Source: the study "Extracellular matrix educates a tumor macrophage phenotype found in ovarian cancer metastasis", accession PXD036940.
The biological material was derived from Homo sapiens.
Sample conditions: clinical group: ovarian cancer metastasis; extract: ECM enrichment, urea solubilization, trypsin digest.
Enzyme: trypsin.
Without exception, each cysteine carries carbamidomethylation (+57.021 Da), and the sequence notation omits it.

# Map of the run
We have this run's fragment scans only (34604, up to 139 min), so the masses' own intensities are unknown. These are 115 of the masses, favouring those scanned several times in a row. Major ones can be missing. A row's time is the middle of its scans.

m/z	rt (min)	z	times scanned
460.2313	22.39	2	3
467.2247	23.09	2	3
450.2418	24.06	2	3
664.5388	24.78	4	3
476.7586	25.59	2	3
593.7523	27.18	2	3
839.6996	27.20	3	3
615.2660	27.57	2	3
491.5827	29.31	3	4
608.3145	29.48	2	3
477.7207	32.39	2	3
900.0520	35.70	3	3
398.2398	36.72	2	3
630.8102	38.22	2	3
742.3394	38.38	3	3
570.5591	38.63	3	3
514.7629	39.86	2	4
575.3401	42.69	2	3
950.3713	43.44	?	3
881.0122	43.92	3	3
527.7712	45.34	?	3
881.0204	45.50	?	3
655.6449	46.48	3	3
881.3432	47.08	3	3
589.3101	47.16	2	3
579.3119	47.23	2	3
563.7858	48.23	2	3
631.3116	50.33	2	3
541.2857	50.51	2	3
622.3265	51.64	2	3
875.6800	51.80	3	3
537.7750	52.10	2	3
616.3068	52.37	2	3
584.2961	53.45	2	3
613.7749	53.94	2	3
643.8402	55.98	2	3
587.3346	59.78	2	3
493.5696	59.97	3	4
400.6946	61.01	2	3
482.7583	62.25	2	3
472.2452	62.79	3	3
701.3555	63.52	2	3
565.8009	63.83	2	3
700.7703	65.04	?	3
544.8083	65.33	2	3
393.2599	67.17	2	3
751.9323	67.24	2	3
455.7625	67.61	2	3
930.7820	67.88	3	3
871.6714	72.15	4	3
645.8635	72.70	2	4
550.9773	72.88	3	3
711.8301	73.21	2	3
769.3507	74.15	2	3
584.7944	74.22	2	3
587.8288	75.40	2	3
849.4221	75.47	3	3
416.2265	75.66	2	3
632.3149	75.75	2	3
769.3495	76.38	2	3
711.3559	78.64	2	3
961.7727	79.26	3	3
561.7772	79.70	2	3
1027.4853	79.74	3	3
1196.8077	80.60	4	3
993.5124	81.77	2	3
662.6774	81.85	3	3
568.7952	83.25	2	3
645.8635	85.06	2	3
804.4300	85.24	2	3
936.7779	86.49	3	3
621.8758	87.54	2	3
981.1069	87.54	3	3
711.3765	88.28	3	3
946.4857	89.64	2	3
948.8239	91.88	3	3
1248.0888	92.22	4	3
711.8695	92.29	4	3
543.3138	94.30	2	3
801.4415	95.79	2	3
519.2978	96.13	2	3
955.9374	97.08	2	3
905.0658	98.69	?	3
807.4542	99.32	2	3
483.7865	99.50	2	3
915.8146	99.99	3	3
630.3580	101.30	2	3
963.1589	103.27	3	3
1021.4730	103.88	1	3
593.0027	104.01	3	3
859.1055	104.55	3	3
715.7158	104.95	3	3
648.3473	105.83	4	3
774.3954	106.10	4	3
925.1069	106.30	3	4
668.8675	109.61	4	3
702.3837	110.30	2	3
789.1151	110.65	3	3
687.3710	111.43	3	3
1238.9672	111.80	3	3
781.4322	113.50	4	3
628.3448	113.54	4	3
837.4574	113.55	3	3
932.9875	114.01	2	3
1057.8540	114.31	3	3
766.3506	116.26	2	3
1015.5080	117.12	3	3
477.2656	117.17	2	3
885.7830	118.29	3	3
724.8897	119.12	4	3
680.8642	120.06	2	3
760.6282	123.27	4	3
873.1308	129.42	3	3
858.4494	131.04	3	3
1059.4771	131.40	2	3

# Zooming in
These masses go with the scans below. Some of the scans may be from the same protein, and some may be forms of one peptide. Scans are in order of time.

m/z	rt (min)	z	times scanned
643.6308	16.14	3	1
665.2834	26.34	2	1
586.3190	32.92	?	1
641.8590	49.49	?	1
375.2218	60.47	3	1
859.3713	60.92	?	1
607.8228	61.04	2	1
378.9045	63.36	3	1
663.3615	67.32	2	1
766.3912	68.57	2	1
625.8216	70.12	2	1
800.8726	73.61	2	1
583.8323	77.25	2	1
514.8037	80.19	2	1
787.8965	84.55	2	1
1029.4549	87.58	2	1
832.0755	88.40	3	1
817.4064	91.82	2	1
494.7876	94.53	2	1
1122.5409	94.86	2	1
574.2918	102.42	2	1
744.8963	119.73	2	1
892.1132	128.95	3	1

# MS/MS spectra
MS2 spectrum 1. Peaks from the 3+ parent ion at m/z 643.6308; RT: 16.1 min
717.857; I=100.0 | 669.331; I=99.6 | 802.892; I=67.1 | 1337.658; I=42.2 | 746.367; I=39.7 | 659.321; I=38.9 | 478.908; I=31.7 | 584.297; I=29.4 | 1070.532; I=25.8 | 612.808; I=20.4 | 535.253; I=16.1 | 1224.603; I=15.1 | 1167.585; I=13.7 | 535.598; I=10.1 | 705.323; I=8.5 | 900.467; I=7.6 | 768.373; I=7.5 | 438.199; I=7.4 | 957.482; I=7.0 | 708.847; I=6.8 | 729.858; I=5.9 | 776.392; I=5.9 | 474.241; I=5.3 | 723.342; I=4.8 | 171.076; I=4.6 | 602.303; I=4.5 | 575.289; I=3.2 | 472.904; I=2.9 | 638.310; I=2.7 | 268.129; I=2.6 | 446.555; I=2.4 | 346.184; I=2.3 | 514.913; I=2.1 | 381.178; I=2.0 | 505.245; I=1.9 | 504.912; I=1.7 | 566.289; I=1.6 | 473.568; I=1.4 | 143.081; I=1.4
Leading candidate: unidentified

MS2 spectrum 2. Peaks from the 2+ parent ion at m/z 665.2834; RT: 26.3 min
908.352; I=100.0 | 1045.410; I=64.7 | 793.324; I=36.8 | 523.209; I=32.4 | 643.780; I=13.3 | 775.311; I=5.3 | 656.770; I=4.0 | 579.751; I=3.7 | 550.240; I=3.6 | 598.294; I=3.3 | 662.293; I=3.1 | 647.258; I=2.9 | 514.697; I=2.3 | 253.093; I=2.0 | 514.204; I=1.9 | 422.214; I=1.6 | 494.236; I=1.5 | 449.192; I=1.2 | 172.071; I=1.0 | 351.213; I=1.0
Leading candidate: (carb)-GALHDENTCNR
Assignment confidence: 85%
Peak assignments:
449.192 → y3
550.240 → y4
793.324 → y6
908.352 → y7
1045.410 → y8
523.209 → y8(2+)
579.751 → y9(2+)
172.071 → b2
422.214 → b4
647.258 → y5-NH3
775.311 → y6-H2O
514.204 → y8-H2O(2+)
514.697 → y8-NH3(2+)
656.770 → p-NH3(2+)
253.093 → HD internal

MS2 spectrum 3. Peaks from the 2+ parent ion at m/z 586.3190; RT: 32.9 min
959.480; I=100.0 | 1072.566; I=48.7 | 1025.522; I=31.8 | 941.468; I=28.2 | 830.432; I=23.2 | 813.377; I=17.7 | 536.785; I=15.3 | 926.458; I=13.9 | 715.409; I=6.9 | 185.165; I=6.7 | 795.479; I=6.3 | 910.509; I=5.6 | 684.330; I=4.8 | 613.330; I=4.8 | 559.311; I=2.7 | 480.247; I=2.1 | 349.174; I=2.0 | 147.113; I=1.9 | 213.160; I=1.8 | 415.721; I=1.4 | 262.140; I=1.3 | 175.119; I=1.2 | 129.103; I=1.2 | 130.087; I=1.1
Leading candidate: VLEDRPLSDK
Assignment confidence: 99%
Peak assignments:
147.113 → y1
262.140 → y2
349.174 → y3
559.311 → y5
715.409 → y6
830.432 → y7
415.721 → y7(2+)
959.480 → y8
480.247 → y8(2+)
1072.566 → y9
536.785 → y9(2+)
213.160 → b2
613.330 → b5
910.509 → b8
1025.522 → b9
129.103 → y1-H2O
130.087 → y1-NH3
941.468 → y8-H2O
185.165 → a2

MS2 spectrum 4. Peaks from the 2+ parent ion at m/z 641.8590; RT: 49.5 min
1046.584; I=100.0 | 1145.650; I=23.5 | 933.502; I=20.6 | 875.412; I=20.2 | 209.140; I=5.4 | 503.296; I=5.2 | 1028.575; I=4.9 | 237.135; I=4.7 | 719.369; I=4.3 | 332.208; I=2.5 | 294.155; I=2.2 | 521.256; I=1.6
Leading candidate: HVLTLTDQVTR
Assignment confidence: 99%
Peak assignments:
503.296 → y4
719.369 → y6
933.502 → y8
1046.584 → y9
1145.650 → y10
237.135 → b2
1028.575 → y9-H2O
332.208 → b3-H2O
209.140 → a2

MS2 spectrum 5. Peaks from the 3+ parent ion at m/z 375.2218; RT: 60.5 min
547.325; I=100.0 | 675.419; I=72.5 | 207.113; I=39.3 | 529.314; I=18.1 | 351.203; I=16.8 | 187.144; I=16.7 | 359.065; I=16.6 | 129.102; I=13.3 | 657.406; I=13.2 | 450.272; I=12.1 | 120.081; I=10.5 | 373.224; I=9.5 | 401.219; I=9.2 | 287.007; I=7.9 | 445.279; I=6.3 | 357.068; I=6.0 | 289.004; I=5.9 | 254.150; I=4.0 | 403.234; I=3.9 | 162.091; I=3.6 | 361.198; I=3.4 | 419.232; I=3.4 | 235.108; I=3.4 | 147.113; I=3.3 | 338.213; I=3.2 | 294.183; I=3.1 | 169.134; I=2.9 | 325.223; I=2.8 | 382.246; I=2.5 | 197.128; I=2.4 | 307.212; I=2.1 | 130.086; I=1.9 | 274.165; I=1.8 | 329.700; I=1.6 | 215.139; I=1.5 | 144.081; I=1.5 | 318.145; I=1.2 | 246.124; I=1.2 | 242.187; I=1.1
Leading candidate: SFTIKPVGFK
Assignment confidence: 99%
Peak assignments:
147.113 → y1
294.183 → y2
351.203 → y3
450.272 → y4
547.325 → y5
274.165 → y5(2+)
675.419 → y6
338.213 → y6(2+)
445.279 → y8(2+)
235.108 → b2
129.102 → y1-H2O
130.086 → y1-NH3
329.700 → y6-NH3(2+)
318.145 → b3-H2O
207.113 → a2
169.134 → PV-CO internal
187.144 → TI-CO internal
197.128 → PV internal
215.139 → TI internal
242.187 → IK internal
254.150 → PVG internal
325.223 → KPV internal
382.246 → KPVG internal
401.219 → PVGF internal
120.081 → immonium F

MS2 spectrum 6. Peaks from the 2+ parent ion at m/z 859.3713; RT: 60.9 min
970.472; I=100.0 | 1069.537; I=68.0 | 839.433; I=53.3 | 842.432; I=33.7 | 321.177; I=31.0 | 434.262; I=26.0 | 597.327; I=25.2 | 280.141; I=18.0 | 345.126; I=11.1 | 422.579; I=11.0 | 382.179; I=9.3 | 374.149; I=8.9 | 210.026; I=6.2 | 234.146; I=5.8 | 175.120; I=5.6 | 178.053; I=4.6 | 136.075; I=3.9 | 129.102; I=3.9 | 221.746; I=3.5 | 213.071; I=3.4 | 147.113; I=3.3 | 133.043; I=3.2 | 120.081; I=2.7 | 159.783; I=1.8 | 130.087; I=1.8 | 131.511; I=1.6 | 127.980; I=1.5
Leading candidate: CPSGSCVMNQYLSSK
Assignment confidence: 99%
Peak assignments:
147.113 → y1
234.146 → y2
321.177 → y3
434.262 → y4
597.327 → y5
839.433 → y7
970.472 → y8
1069.537 → y9
345.126 → b3
129.102 → y1-H2O
130.087 → y1-NH3
133.043 → a1
374.149 → MNQ internal
136.075 → immonium Y

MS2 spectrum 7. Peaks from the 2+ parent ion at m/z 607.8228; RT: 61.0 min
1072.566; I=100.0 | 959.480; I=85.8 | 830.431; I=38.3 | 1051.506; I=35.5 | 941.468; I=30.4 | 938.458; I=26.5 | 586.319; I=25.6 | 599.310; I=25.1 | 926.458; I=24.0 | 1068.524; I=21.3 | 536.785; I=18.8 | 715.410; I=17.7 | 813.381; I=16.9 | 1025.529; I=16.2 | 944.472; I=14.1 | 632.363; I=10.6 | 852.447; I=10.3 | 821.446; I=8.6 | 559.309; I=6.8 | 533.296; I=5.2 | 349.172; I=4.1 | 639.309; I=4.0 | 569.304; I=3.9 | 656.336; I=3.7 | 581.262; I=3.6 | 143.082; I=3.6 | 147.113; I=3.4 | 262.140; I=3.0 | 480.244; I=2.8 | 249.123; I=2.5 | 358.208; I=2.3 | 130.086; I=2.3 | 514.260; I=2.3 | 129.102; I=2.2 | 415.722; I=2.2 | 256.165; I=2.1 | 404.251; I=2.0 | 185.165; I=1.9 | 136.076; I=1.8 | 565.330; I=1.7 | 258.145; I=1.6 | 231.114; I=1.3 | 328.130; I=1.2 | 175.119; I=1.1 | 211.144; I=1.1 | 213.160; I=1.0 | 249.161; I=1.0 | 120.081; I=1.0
Compared with scan 3, the neutral mass is about 43.01 Da heavier. Recurring here: that scan's y5, y6, y7, y7(2+), y8, y8(2+), y9 and y9(2+). Shifted by that mass: scan 3's b2 to 256.165, b5 to 656.336, b9 to 1068.524.
Leading candidate: (carb)-VLEDRPLSDK
Assignment confidence: 85%
Peak assignments:
147.113 → y1
262.140 → y2
349.172 → y3
559.309 → y5
715.410 → y6
358.208 → y6(2+)
830.431 → y7
415.722 → y7(2+)
959.480 → y8
480.244 → y8(2+)
1072.566 → y9
536.785 → y9(2+)
143.082 → b1
256.165 → b2
656.336 → b5
1068.524 → b9
129.102 → y1-H2O
130.086 → y1-NH3
941.468 → y8-H2O
639.309 → b5-NH3
1051.506 → b9-NH3
599.310 → p-NH3(2+)
211.144 → PL internal
514.260 → LEDR internal

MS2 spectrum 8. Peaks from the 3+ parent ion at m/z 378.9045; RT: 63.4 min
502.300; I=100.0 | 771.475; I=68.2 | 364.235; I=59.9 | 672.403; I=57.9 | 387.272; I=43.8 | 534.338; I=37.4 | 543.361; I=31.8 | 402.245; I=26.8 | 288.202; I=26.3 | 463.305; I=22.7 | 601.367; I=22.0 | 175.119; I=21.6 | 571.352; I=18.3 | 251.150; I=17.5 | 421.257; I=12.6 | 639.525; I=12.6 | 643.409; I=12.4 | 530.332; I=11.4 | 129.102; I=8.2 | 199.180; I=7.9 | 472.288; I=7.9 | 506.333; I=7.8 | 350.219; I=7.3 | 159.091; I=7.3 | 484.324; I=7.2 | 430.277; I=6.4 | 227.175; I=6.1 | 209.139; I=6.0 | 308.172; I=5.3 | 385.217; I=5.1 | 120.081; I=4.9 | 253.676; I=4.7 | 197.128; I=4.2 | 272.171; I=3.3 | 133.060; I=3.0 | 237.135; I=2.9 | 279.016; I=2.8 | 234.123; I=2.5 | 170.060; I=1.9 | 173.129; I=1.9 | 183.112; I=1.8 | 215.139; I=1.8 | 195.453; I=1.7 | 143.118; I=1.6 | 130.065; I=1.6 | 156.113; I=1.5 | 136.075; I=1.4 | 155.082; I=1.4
Leading candidate: ILHVAVDVIR
Assignment confidence: 99%
Peak assignments:
175.119 → y1
288.202 → y2
387.272 → y3
502.300 → y4
601.367 → y5
672.403 → y6
771.475 → y7
227.175 → b2
364.235 → b3
463.305 → b4
534.338 → b5
199.180 → a2
209.139 → HV-CO internal
237.135 → HV internal
251.150 → LH internal
308.172 → HVA internal
350.219 → LHV internal
421.257 → LHVA internal

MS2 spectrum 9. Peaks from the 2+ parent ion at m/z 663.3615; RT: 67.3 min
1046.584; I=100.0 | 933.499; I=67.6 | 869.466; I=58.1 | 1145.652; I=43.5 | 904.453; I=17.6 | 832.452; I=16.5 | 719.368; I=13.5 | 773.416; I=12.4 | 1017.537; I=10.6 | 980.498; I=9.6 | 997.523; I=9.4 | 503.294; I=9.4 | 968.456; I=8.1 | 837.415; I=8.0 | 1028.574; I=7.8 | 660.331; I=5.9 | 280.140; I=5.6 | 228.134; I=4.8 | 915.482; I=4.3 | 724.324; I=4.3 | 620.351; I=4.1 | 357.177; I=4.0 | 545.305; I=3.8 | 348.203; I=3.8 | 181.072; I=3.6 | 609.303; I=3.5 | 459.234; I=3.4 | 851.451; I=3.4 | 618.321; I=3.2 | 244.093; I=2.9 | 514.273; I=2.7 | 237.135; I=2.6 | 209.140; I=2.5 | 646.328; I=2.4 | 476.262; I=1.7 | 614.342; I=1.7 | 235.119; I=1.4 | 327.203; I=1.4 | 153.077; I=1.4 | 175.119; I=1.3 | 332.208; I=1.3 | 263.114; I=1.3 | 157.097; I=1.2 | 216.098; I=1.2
Relative to scan 4, the neutral mass is about 43.00 Da heavier. Recurring here: that scan's y4, y6, y8, y9 and y10. Shifted by that mass: scan 4's b2 to 280.140.
Leading candidate: (carb)-HVLTLTDQVTR
Assignment confidence: 90%
Peak assignments:
175.119 → y1
503.294 → y4
618.321 → y5
719.368 → y6
832.452 → y7
933.499 → y8
1046.584 → y9
1145.652 → y10
181.072 → b1
280.140 → b2
915.482 → y8-H2O
1028.574 → y9-H2O
476.262 → b4-H2O
153.077 → a1
216.098 → DQ-CO internal
228.134 → QV internal
244.093 → DQ internal

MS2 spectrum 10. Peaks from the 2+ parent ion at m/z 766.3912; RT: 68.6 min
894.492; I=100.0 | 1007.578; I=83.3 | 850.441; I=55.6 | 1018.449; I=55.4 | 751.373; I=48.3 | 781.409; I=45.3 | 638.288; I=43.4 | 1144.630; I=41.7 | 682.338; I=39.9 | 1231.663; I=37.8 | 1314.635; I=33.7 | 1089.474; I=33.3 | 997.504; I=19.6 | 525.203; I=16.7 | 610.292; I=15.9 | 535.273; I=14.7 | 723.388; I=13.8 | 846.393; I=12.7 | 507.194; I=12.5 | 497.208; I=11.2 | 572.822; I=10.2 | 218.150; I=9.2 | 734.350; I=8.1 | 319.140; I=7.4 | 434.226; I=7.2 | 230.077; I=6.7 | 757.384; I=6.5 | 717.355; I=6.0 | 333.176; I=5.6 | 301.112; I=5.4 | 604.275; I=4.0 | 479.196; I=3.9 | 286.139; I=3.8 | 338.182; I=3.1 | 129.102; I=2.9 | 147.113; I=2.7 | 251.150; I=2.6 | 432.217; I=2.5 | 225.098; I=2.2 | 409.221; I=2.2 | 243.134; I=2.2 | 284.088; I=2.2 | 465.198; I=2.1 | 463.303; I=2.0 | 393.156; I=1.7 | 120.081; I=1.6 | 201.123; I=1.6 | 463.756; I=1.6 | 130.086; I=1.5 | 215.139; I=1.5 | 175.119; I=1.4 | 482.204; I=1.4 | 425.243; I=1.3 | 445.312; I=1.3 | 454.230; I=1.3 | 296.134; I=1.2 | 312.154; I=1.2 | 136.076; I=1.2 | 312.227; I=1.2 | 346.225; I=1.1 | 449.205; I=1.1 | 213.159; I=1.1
Leading candidate: NDASHLLVFTTDAK
Assignment confidence: 99%
Peak assignments:
147.113 → y1
218.150 → y2
333.176 → y3
434.226 → y4
535.273 → y5
682.338 → y6
781.409 → y7
894.492 → y8
1007.578 → y9
1144.630 → y10
572.822 → y10(2+)
1231.663 → y11
230.077 → b2
301.112 → b3
525.203 → b5
638.288 → b6
751.373 → b7
850.441 → b8
997.504 → b9
1314.635 → b12
129.102 → y1-H2O
130.086 → y1-NH3
201.123 → y2-NH3
284.088 → b3-NH3
507.194 → b5-H2O
734.350 → b7-NH3
497.208 → a5
610.292 → a6
757.384 → p-H2O(2+)
213.159 → LV internal
225.098 → SH internal
251.150 → HL internal
296.134 → ASH internal
338.182 → SHL internal
409.221 → ASHL internal
463.303 → HLLV internal
465.198 → FTTD internal
120.081 → immonium F

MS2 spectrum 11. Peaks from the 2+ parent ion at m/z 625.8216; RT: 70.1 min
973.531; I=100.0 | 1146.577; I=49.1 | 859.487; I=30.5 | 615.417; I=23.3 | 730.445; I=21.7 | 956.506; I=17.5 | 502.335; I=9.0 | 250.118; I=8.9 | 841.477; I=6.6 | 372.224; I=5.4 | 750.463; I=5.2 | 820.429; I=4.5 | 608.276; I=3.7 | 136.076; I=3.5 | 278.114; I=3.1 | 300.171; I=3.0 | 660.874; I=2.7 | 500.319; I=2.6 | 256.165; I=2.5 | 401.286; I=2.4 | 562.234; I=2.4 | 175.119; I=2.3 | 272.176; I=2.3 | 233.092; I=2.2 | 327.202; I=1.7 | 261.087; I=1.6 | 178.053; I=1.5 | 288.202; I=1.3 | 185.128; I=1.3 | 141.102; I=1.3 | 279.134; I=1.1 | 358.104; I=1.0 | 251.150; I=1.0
Leading candidate: NYNEN(deam)LTLIR
Assignment confidence: 99%
Peak assignments:
175.119 → y1
288.202 → y2
401.286 → y3
502.335 → y4
615.417 → y5
730.445 → y6
859.487 → y7
973.531 → y8
278.114 → b2
841.477 → y7-H2O
956.506 → y8-NH3
261.087 → b2-NH3
250.118 → a2
136.076 → immonium Y

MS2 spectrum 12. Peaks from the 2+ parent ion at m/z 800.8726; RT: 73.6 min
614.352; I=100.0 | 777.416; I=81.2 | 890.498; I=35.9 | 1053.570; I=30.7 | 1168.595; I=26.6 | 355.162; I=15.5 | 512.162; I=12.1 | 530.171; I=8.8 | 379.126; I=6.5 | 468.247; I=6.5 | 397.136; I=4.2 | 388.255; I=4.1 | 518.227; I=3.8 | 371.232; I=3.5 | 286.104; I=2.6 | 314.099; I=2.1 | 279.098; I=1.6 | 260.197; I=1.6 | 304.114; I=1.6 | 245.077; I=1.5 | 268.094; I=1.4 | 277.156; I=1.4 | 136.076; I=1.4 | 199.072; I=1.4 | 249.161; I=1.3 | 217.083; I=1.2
Leading candidate: EN(deam)STDYLYPEQLK
Assignment confidence: 90%
Peak assignments:
260.197 → y2
388.255 → y3
614.352 → y5
777.416 → y6
890.498 → y7
1053.570 → y8
1168.595 → y9
245.077 → b2
371.232 → y3-NH3
314.099 → b3-H2O
530.171 → b5-H2O
217.083 → a2
304.114 → a3
249.161 → YL-CO internal
277.156 → YL internal
279.098 → DY internal
355.162 → PEQ internal
468.247 → PEQL internal
518.227 → YPEQ internal
136.076 → immonium Y

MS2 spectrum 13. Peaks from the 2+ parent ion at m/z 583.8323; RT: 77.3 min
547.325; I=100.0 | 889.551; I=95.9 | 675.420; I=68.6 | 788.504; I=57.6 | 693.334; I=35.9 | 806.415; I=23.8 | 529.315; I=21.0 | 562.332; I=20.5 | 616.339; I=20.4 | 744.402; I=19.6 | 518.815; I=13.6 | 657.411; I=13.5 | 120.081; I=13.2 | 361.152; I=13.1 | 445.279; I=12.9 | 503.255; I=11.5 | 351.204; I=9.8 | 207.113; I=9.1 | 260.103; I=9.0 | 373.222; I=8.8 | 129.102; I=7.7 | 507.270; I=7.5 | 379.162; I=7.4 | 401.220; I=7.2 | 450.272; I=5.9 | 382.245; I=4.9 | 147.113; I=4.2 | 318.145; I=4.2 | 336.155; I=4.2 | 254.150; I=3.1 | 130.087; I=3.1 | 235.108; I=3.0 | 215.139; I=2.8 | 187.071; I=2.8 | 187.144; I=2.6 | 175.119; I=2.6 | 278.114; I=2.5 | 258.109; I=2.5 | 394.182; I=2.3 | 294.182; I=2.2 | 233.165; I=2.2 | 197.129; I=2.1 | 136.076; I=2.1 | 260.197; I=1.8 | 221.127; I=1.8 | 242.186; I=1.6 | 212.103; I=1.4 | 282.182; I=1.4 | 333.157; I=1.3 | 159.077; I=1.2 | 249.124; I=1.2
Against scan 5, this peptide measures about 43.01 Da heavier. Shared peaks include scan 5's y1, y2, y3, y4, y5, y6 and y8(2+). Shifted by that mass: that scan's b2 to 278.114.
Leading candidate: (carb)-SFTIKPVGFK
Assignment confidence: 90%
Peak assignments:
147.113 → y1
294.182 → y2
351.204 → y3
450.272 → y4
547.325 → y5
675.420 → y6
788.504 → y7
889.551 → y8
445.279 → y8(2+)
518.815 → y9(2+)
278.114 → b2
379.162 → b3
129.102 → y1-H2O
130.087 → y1-NH3
260.103 → b2-H2O
361.152 → b3-H2O
187.144 → TI-CO internal
197.129 → PV internal
215.139 → TI internal
221.127 → FT-CO internal
242.186 → IK internal
249.124 → FT internal
254.150 → PVG internal
382.245 → KPVG internal
401.220 → PVGF internal
120.081 → immonium F

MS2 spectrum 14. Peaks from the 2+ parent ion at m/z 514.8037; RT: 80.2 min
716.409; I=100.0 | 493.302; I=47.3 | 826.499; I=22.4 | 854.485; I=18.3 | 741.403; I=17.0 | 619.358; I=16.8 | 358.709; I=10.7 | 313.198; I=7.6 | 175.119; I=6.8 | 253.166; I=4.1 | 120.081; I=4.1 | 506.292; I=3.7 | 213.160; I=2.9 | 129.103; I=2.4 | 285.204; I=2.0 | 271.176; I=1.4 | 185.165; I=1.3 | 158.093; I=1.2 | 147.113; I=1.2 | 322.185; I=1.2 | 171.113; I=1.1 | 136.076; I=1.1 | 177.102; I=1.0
Leading candidate: LGDRLWLR
Assignment confidence: 55%
Peak assignments:
175.119 → y1
171.113 → b2
741.403 → b6
854.485 → b7
158.093 → y1-NH3
271.176 → y2-NH3
826.499 → a7
506.292 → p-NH3(2+)

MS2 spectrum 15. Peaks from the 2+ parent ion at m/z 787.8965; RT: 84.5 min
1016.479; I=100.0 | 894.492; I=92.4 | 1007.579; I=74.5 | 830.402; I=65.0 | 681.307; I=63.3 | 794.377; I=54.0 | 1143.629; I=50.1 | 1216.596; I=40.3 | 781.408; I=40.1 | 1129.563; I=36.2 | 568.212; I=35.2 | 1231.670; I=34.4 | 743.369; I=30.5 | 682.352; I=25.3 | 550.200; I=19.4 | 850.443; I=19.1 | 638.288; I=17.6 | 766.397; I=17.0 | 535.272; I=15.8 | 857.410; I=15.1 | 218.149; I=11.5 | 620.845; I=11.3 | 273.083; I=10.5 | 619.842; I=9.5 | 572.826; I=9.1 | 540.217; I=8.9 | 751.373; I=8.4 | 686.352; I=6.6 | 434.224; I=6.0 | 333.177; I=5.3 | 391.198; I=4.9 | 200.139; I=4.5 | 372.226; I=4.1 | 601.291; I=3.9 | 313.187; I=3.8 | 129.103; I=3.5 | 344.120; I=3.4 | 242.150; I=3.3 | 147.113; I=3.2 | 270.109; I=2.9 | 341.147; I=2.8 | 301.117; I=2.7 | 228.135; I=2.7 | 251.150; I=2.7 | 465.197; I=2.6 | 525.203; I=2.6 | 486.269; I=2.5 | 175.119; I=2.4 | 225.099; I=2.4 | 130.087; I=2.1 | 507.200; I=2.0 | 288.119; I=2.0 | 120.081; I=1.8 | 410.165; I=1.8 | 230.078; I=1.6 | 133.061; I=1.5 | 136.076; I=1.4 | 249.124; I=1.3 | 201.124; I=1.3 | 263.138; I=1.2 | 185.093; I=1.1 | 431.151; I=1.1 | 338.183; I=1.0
Compared with scan 10, this peptide measures about 43.01 Da heavier. The peaks in common include scan 10's y3, y4, y5, y7, y8, y9, y10(2+) and y11. Moved by the same mass: that scan's b2 to 273.083, b3 to 344.120, b5 to 568.212, b7 to 794.377.
Leading candidate: (carb)-NDASHLLVFTTDAK
Assignment confidence: 90%
Peak assignments:
147.113 → y1
218.149 → y2
333.177 → y3
434.224 → y4
535.272 → y5
781.408 → y7
894.492 → y8
1007.579 → y9
572.826 → y10(2+)
1231.670 → y11
273.083 → b2
344.120 → b3
431.151 → b4
568.212 → b5
794.377 → b7
129.103 → y1-H2O
130.087 → y1-NH3
200.139 → y2-H2O
201.124 → y2-NH3
550.200 → b5-H2O
540.217 → a5
225.099 → SH internal
249.124 → FT internal
251.150 → HL internal
270.109 → TDA-H2O internal
288.119 → TDA internal
338.183 → SHL internal
465.197 → FTTD internal
120.081 → immonium F

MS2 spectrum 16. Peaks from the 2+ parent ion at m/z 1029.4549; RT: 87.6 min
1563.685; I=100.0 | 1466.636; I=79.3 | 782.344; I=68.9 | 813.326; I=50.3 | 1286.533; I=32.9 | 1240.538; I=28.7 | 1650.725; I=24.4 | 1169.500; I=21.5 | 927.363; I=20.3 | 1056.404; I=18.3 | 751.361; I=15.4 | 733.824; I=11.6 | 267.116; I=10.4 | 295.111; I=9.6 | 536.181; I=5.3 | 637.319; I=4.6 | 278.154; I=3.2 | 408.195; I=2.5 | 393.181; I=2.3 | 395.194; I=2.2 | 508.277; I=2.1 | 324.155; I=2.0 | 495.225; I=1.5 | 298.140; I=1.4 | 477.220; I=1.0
Leading candidate: MYISPPEALENPCYDMK
Assignment confidence: 99%
Peak assignments:
278.154 → y2
393.181 → y3
813.326 → y6
927.363 → y7
1056.404 → y8
1169.500 → y9
1240.538 → y10
1466.636 → y12
733.824 → y12(2+)
1563.685 → y13
782.344 → y13(2+)
1650.725 → y14
295.111 → b2
408.195 → b3
495.225 → b4
477.220 → b4-H2O
267.116 → a2
298.140 → PEA internal
324.155 → PPE internal
395.194 → PPEA internal
508.277 → PPEAL internal
536.181 → PCYD internal
637.319 → PPEALE internal

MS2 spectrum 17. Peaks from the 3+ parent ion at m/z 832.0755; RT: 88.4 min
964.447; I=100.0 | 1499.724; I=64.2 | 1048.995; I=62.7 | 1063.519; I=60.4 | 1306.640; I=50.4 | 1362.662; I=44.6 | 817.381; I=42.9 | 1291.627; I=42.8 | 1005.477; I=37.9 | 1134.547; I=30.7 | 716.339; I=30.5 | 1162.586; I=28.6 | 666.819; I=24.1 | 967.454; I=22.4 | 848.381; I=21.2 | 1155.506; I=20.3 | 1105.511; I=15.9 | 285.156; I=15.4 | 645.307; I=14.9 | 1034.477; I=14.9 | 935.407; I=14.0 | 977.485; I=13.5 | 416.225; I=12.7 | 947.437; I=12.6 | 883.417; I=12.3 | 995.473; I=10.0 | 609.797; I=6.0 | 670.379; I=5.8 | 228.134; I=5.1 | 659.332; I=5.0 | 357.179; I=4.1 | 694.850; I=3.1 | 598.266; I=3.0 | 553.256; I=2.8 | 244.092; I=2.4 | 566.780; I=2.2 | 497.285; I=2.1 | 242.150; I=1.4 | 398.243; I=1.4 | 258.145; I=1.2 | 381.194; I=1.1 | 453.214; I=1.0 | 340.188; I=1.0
Leading candidate: (carb)-ALGISPFHEHAEVVFTANDSGPR
Assignment confidence: 80%
Peak assignments:
416.225 → y4
716.339 → y7
817.381 → y8
964.447 → y9
1063.519 → y10
1162.586 → y11
1291.627 → y12
1362.662 → y13
1499.724 → y14
883.417 → y16(2+)
1005.477 → y18(2+)
1048.995 → y19(2+)
228.134 → b2
285.156 → b3
398.243 → b4
566.780 → b10(2+)
666.819 → b12(2+)
977.485 → b9-H2O
258.145 → GIS internal

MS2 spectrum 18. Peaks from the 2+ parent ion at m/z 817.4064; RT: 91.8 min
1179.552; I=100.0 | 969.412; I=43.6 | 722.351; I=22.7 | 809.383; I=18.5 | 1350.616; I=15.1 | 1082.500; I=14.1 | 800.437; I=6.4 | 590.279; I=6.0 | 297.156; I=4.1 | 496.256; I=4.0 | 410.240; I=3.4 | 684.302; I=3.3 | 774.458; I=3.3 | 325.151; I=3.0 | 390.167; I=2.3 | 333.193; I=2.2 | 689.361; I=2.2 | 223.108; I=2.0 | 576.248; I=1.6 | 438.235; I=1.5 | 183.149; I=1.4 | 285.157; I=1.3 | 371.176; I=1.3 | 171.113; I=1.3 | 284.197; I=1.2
Leading candidate: GLLGNPICSPEYWK
Assignment confidence: 99%
Peak assignments:
333.193 → y2
496.256 → y3
722.351 → y5
809.383 → y6
969.412 → y7
1082.500 → y8
1179.552 → y9
590.279 → y9(2+)
1350.616 → y11
171.113 → b2
284.197 → b3
438.235 → b5-NH3
285.157 → LGN internal
371.176 → PIC internal
390.167 → PEY internal
576.248 → PEYW internal
684.302 → PICSPE internal

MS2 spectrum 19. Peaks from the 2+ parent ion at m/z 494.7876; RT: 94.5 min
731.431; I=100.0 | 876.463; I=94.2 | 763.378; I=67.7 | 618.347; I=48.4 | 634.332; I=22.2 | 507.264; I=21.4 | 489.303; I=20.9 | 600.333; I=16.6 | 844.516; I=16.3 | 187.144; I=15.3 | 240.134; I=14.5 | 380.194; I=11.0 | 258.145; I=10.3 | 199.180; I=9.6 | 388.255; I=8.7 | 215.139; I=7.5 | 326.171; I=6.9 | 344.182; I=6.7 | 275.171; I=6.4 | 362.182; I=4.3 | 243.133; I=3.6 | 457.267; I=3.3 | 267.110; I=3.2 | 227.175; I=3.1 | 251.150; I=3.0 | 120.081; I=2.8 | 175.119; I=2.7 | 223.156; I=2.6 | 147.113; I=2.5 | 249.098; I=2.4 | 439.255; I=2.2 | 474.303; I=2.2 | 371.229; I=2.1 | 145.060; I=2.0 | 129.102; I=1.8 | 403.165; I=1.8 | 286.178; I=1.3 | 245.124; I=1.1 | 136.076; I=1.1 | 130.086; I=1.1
Leading candidate: (carb)-TLLETLQK
Assignment confidence: 90%
Peak assignments:
147.113 → y1
275.171 → y2
388.255 → y3
489.303 → y4
618.347 → y5
731.431 → y6
844.516 → y7
145.060 → b1
258.145 → b2
371.229 → b3
129.102 → y1-H2O
130.086 → y1-NH3
600.333 → y5-H2O
240.134 → b2-H2O
187.144 → TL-CO internal
199.180 → LL-CO internal
215.139 → TL internal
227.175 → LL internal
243.133 → LE internal
326.171 → LET-H2O internal
344.182 → LET internal
457.267 → LLET internal

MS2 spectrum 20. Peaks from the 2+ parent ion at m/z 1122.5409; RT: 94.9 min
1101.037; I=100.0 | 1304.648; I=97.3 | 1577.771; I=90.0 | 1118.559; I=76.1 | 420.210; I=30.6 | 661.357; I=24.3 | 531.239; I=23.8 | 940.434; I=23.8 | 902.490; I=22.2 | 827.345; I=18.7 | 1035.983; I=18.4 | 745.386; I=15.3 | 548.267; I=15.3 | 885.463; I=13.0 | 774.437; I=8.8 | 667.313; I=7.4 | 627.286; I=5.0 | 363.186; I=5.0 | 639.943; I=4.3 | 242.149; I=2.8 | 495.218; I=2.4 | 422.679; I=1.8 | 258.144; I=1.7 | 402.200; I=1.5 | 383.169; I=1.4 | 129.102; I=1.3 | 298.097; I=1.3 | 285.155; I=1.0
Leading candidate: (carb)-LQSGTHCLWTDQLLQGSEK
Assignment confidence: 85%
Peak assignments:
363.186 → y3
420.210 → y4
548.267 → y5
661.357 → y6
774.437 → y7
902.490 → y8
1118.559 → y10
1304.648 → y11
1577.771 → y13
285.155 → b2
667.313 → b6
827.345 → b7
940.434 → b8
258.144 → y2-H2O
402.200 → y4-H2O
531.239 → y5-NH3
885.463 → y8-NH3
1035.983 → y18-NH3(2+)
129.102 → a1
242.149 → QL internal
298.097 → HC internal
383.169 → SGTH internal

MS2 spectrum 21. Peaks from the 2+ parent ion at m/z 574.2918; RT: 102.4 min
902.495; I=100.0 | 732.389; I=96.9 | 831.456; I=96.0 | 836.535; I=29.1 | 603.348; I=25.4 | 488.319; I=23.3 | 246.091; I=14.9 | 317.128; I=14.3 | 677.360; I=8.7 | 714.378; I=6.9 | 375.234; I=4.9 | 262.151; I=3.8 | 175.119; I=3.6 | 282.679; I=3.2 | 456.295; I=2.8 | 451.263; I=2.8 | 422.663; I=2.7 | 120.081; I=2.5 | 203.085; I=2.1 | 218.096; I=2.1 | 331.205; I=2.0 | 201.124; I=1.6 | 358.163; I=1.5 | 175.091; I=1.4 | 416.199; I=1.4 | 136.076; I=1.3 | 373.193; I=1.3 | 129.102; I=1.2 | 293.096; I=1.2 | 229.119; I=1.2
Leading candidate: (carb)-AMAVEDIISR
Assignment confidence: 85%
Peak assignments:
175.119 → y1
262.151 → y2
375.234 → y3
488.319 → y4
603.348 → y5
732.389 → y6
831.456 → y7
902.495 → y8
246.091 → b2
317.128 → b3
416.199 → b4
714.378 → y6-H2O
218.096 → a2
175.091 → MA-CO internal
201.124 → IS internal
203.085 → MA internal
229.119 → VE internal
358.163 → EDI internal

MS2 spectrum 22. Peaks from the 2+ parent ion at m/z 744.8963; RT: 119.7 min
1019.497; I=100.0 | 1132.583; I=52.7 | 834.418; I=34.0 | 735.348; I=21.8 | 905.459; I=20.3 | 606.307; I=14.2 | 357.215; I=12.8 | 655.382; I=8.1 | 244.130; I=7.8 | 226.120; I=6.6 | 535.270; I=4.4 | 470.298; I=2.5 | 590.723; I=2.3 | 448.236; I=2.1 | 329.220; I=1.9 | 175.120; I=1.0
Leading candidate: (carb)-SLLINAVEASCIR
Assignment confidence: 90%
Peak assignments:
175.120 → y1
448.236 → y3
535.270 → y4
606.307 → y5
735.348 → y6
834.418 → y7
905.459 → y8
1019.497 → y9
1132.583 → y10
244.130 → b2
357.215 → b3
470.298 → b4
655.382 → b6
226.120 → b2-H2O
329.220 → a3

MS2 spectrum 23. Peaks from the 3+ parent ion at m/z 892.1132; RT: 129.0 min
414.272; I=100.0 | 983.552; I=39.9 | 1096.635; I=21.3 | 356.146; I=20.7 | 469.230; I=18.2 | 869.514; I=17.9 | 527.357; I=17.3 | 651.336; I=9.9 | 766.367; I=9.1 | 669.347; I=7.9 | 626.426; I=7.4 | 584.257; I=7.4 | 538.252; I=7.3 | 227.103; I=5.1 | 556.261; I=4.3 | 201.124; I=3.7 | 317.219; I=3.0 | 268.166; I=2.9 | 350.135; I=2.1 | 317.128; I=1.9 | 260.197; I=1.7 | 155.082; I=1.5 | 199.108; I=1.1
Leading candidate: DLPEELSLSFN(deam)ATCLNNEVIPGLK
Assignment confidence: 90%
Peak assignments:
260.197 → y2
317.219 → y3
414.272 → y4
527.357 → y5
626.426 → y6
869.514 → y8
983.552 → y9
1096.635 → y10
584.257 → b5
766.367 → b7-H2O
201.124 → a2
556.261 → a5
155.082 → PG internal
199.108 → PE-CO internal
227.103 → PE internal
268.166 → IPG internal
350.135 → SFN(deam) internal
356.146 → PEE internal
469.230 → LPEE internal
669.347 → PEELSL internal

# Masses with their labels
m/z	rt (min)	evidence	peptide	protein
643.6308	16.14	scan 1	not assigned	-
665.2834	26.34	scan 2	(carb)-GALHDENTCNR	ITGB3
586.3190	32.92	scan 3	VLEDRPLSDK	ITGB3
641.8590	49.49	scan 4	HVLTLTDQVTR	ITGB3
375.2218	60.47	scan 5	SFTIKPVGFK	ITGB3
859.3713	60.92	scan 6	CPSGSCVMNQYLSSK	ADAMDEC1
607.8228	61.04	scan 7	(carb)-VLEDRPLSDK	ITGB3
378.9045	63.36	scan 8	ILHVAVDVIR	PTGS1
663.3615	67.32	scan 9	(carb)-HVLTLTDQVTR	ITGB3
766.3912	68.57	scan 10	NDASHLLVFTTDAK	ITGB3
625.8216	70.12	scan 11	NYNEN(deam)LTLIR	ADAMDEC1
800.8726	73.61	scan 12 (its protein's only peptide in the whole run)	EN(deam)STDYLYPEQLK	PLAU (rests on one peptide)
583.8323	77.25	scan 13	(carb)-SFTIKPVGFK	ITGB3
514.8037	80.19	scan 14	LGDRLWLR (uncertain)	-
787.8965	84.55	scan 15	(carb)-NDASHLLVFTTDAK	ITGB3
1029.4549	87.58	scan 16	MYISPPEALENPCYDMK	ITGB3
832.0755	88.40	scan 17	(carb)-ALGISPFHEHAEVVFTANDSGPR (uncertain)	TTR, if the peptide is right
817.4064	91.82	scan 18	GLLGNPICSPEYWK	PTGS1
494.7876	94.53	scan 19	(carb)-TLLETLQK	PCYOX1
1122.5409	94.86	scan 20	(carb)-LQSGTHCLWTDQLLQGSEK	TIMP1
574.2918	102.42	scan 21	(carb)-AMAVEDIISR	C8A
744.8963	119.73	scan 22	(carb)-SLLINAVEASCIR	PYCR1 (or a close relative)
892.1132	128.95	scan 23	DLPEELSLSFN(deam)ATCLNNEVIPGLK	ITGB3

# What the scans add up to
- Scans 2, 3, 4, 5, 7, 9, 10, 13, 15, 16 and 23: 7 peptides of Integrin beta-3 (ITGB3, P05106). These scans cover residues 89-98, 191-207, 218-228, 266-279, 387-410, 439-448 and 649-659 of its 788 residues.
- Scans 6 and 11: 2 peptides of ADAM DEC1 (ADAMDEC1, O15204). These scans cover residues 233-242 and 369-383 of its 470 residues.
- Scans 8 and 18: 2 peptides of Prostaglandin G/H synthase 1 (PTGS1, P23219). These scans cover residues 443-452 and 532-545 of its 599 residues.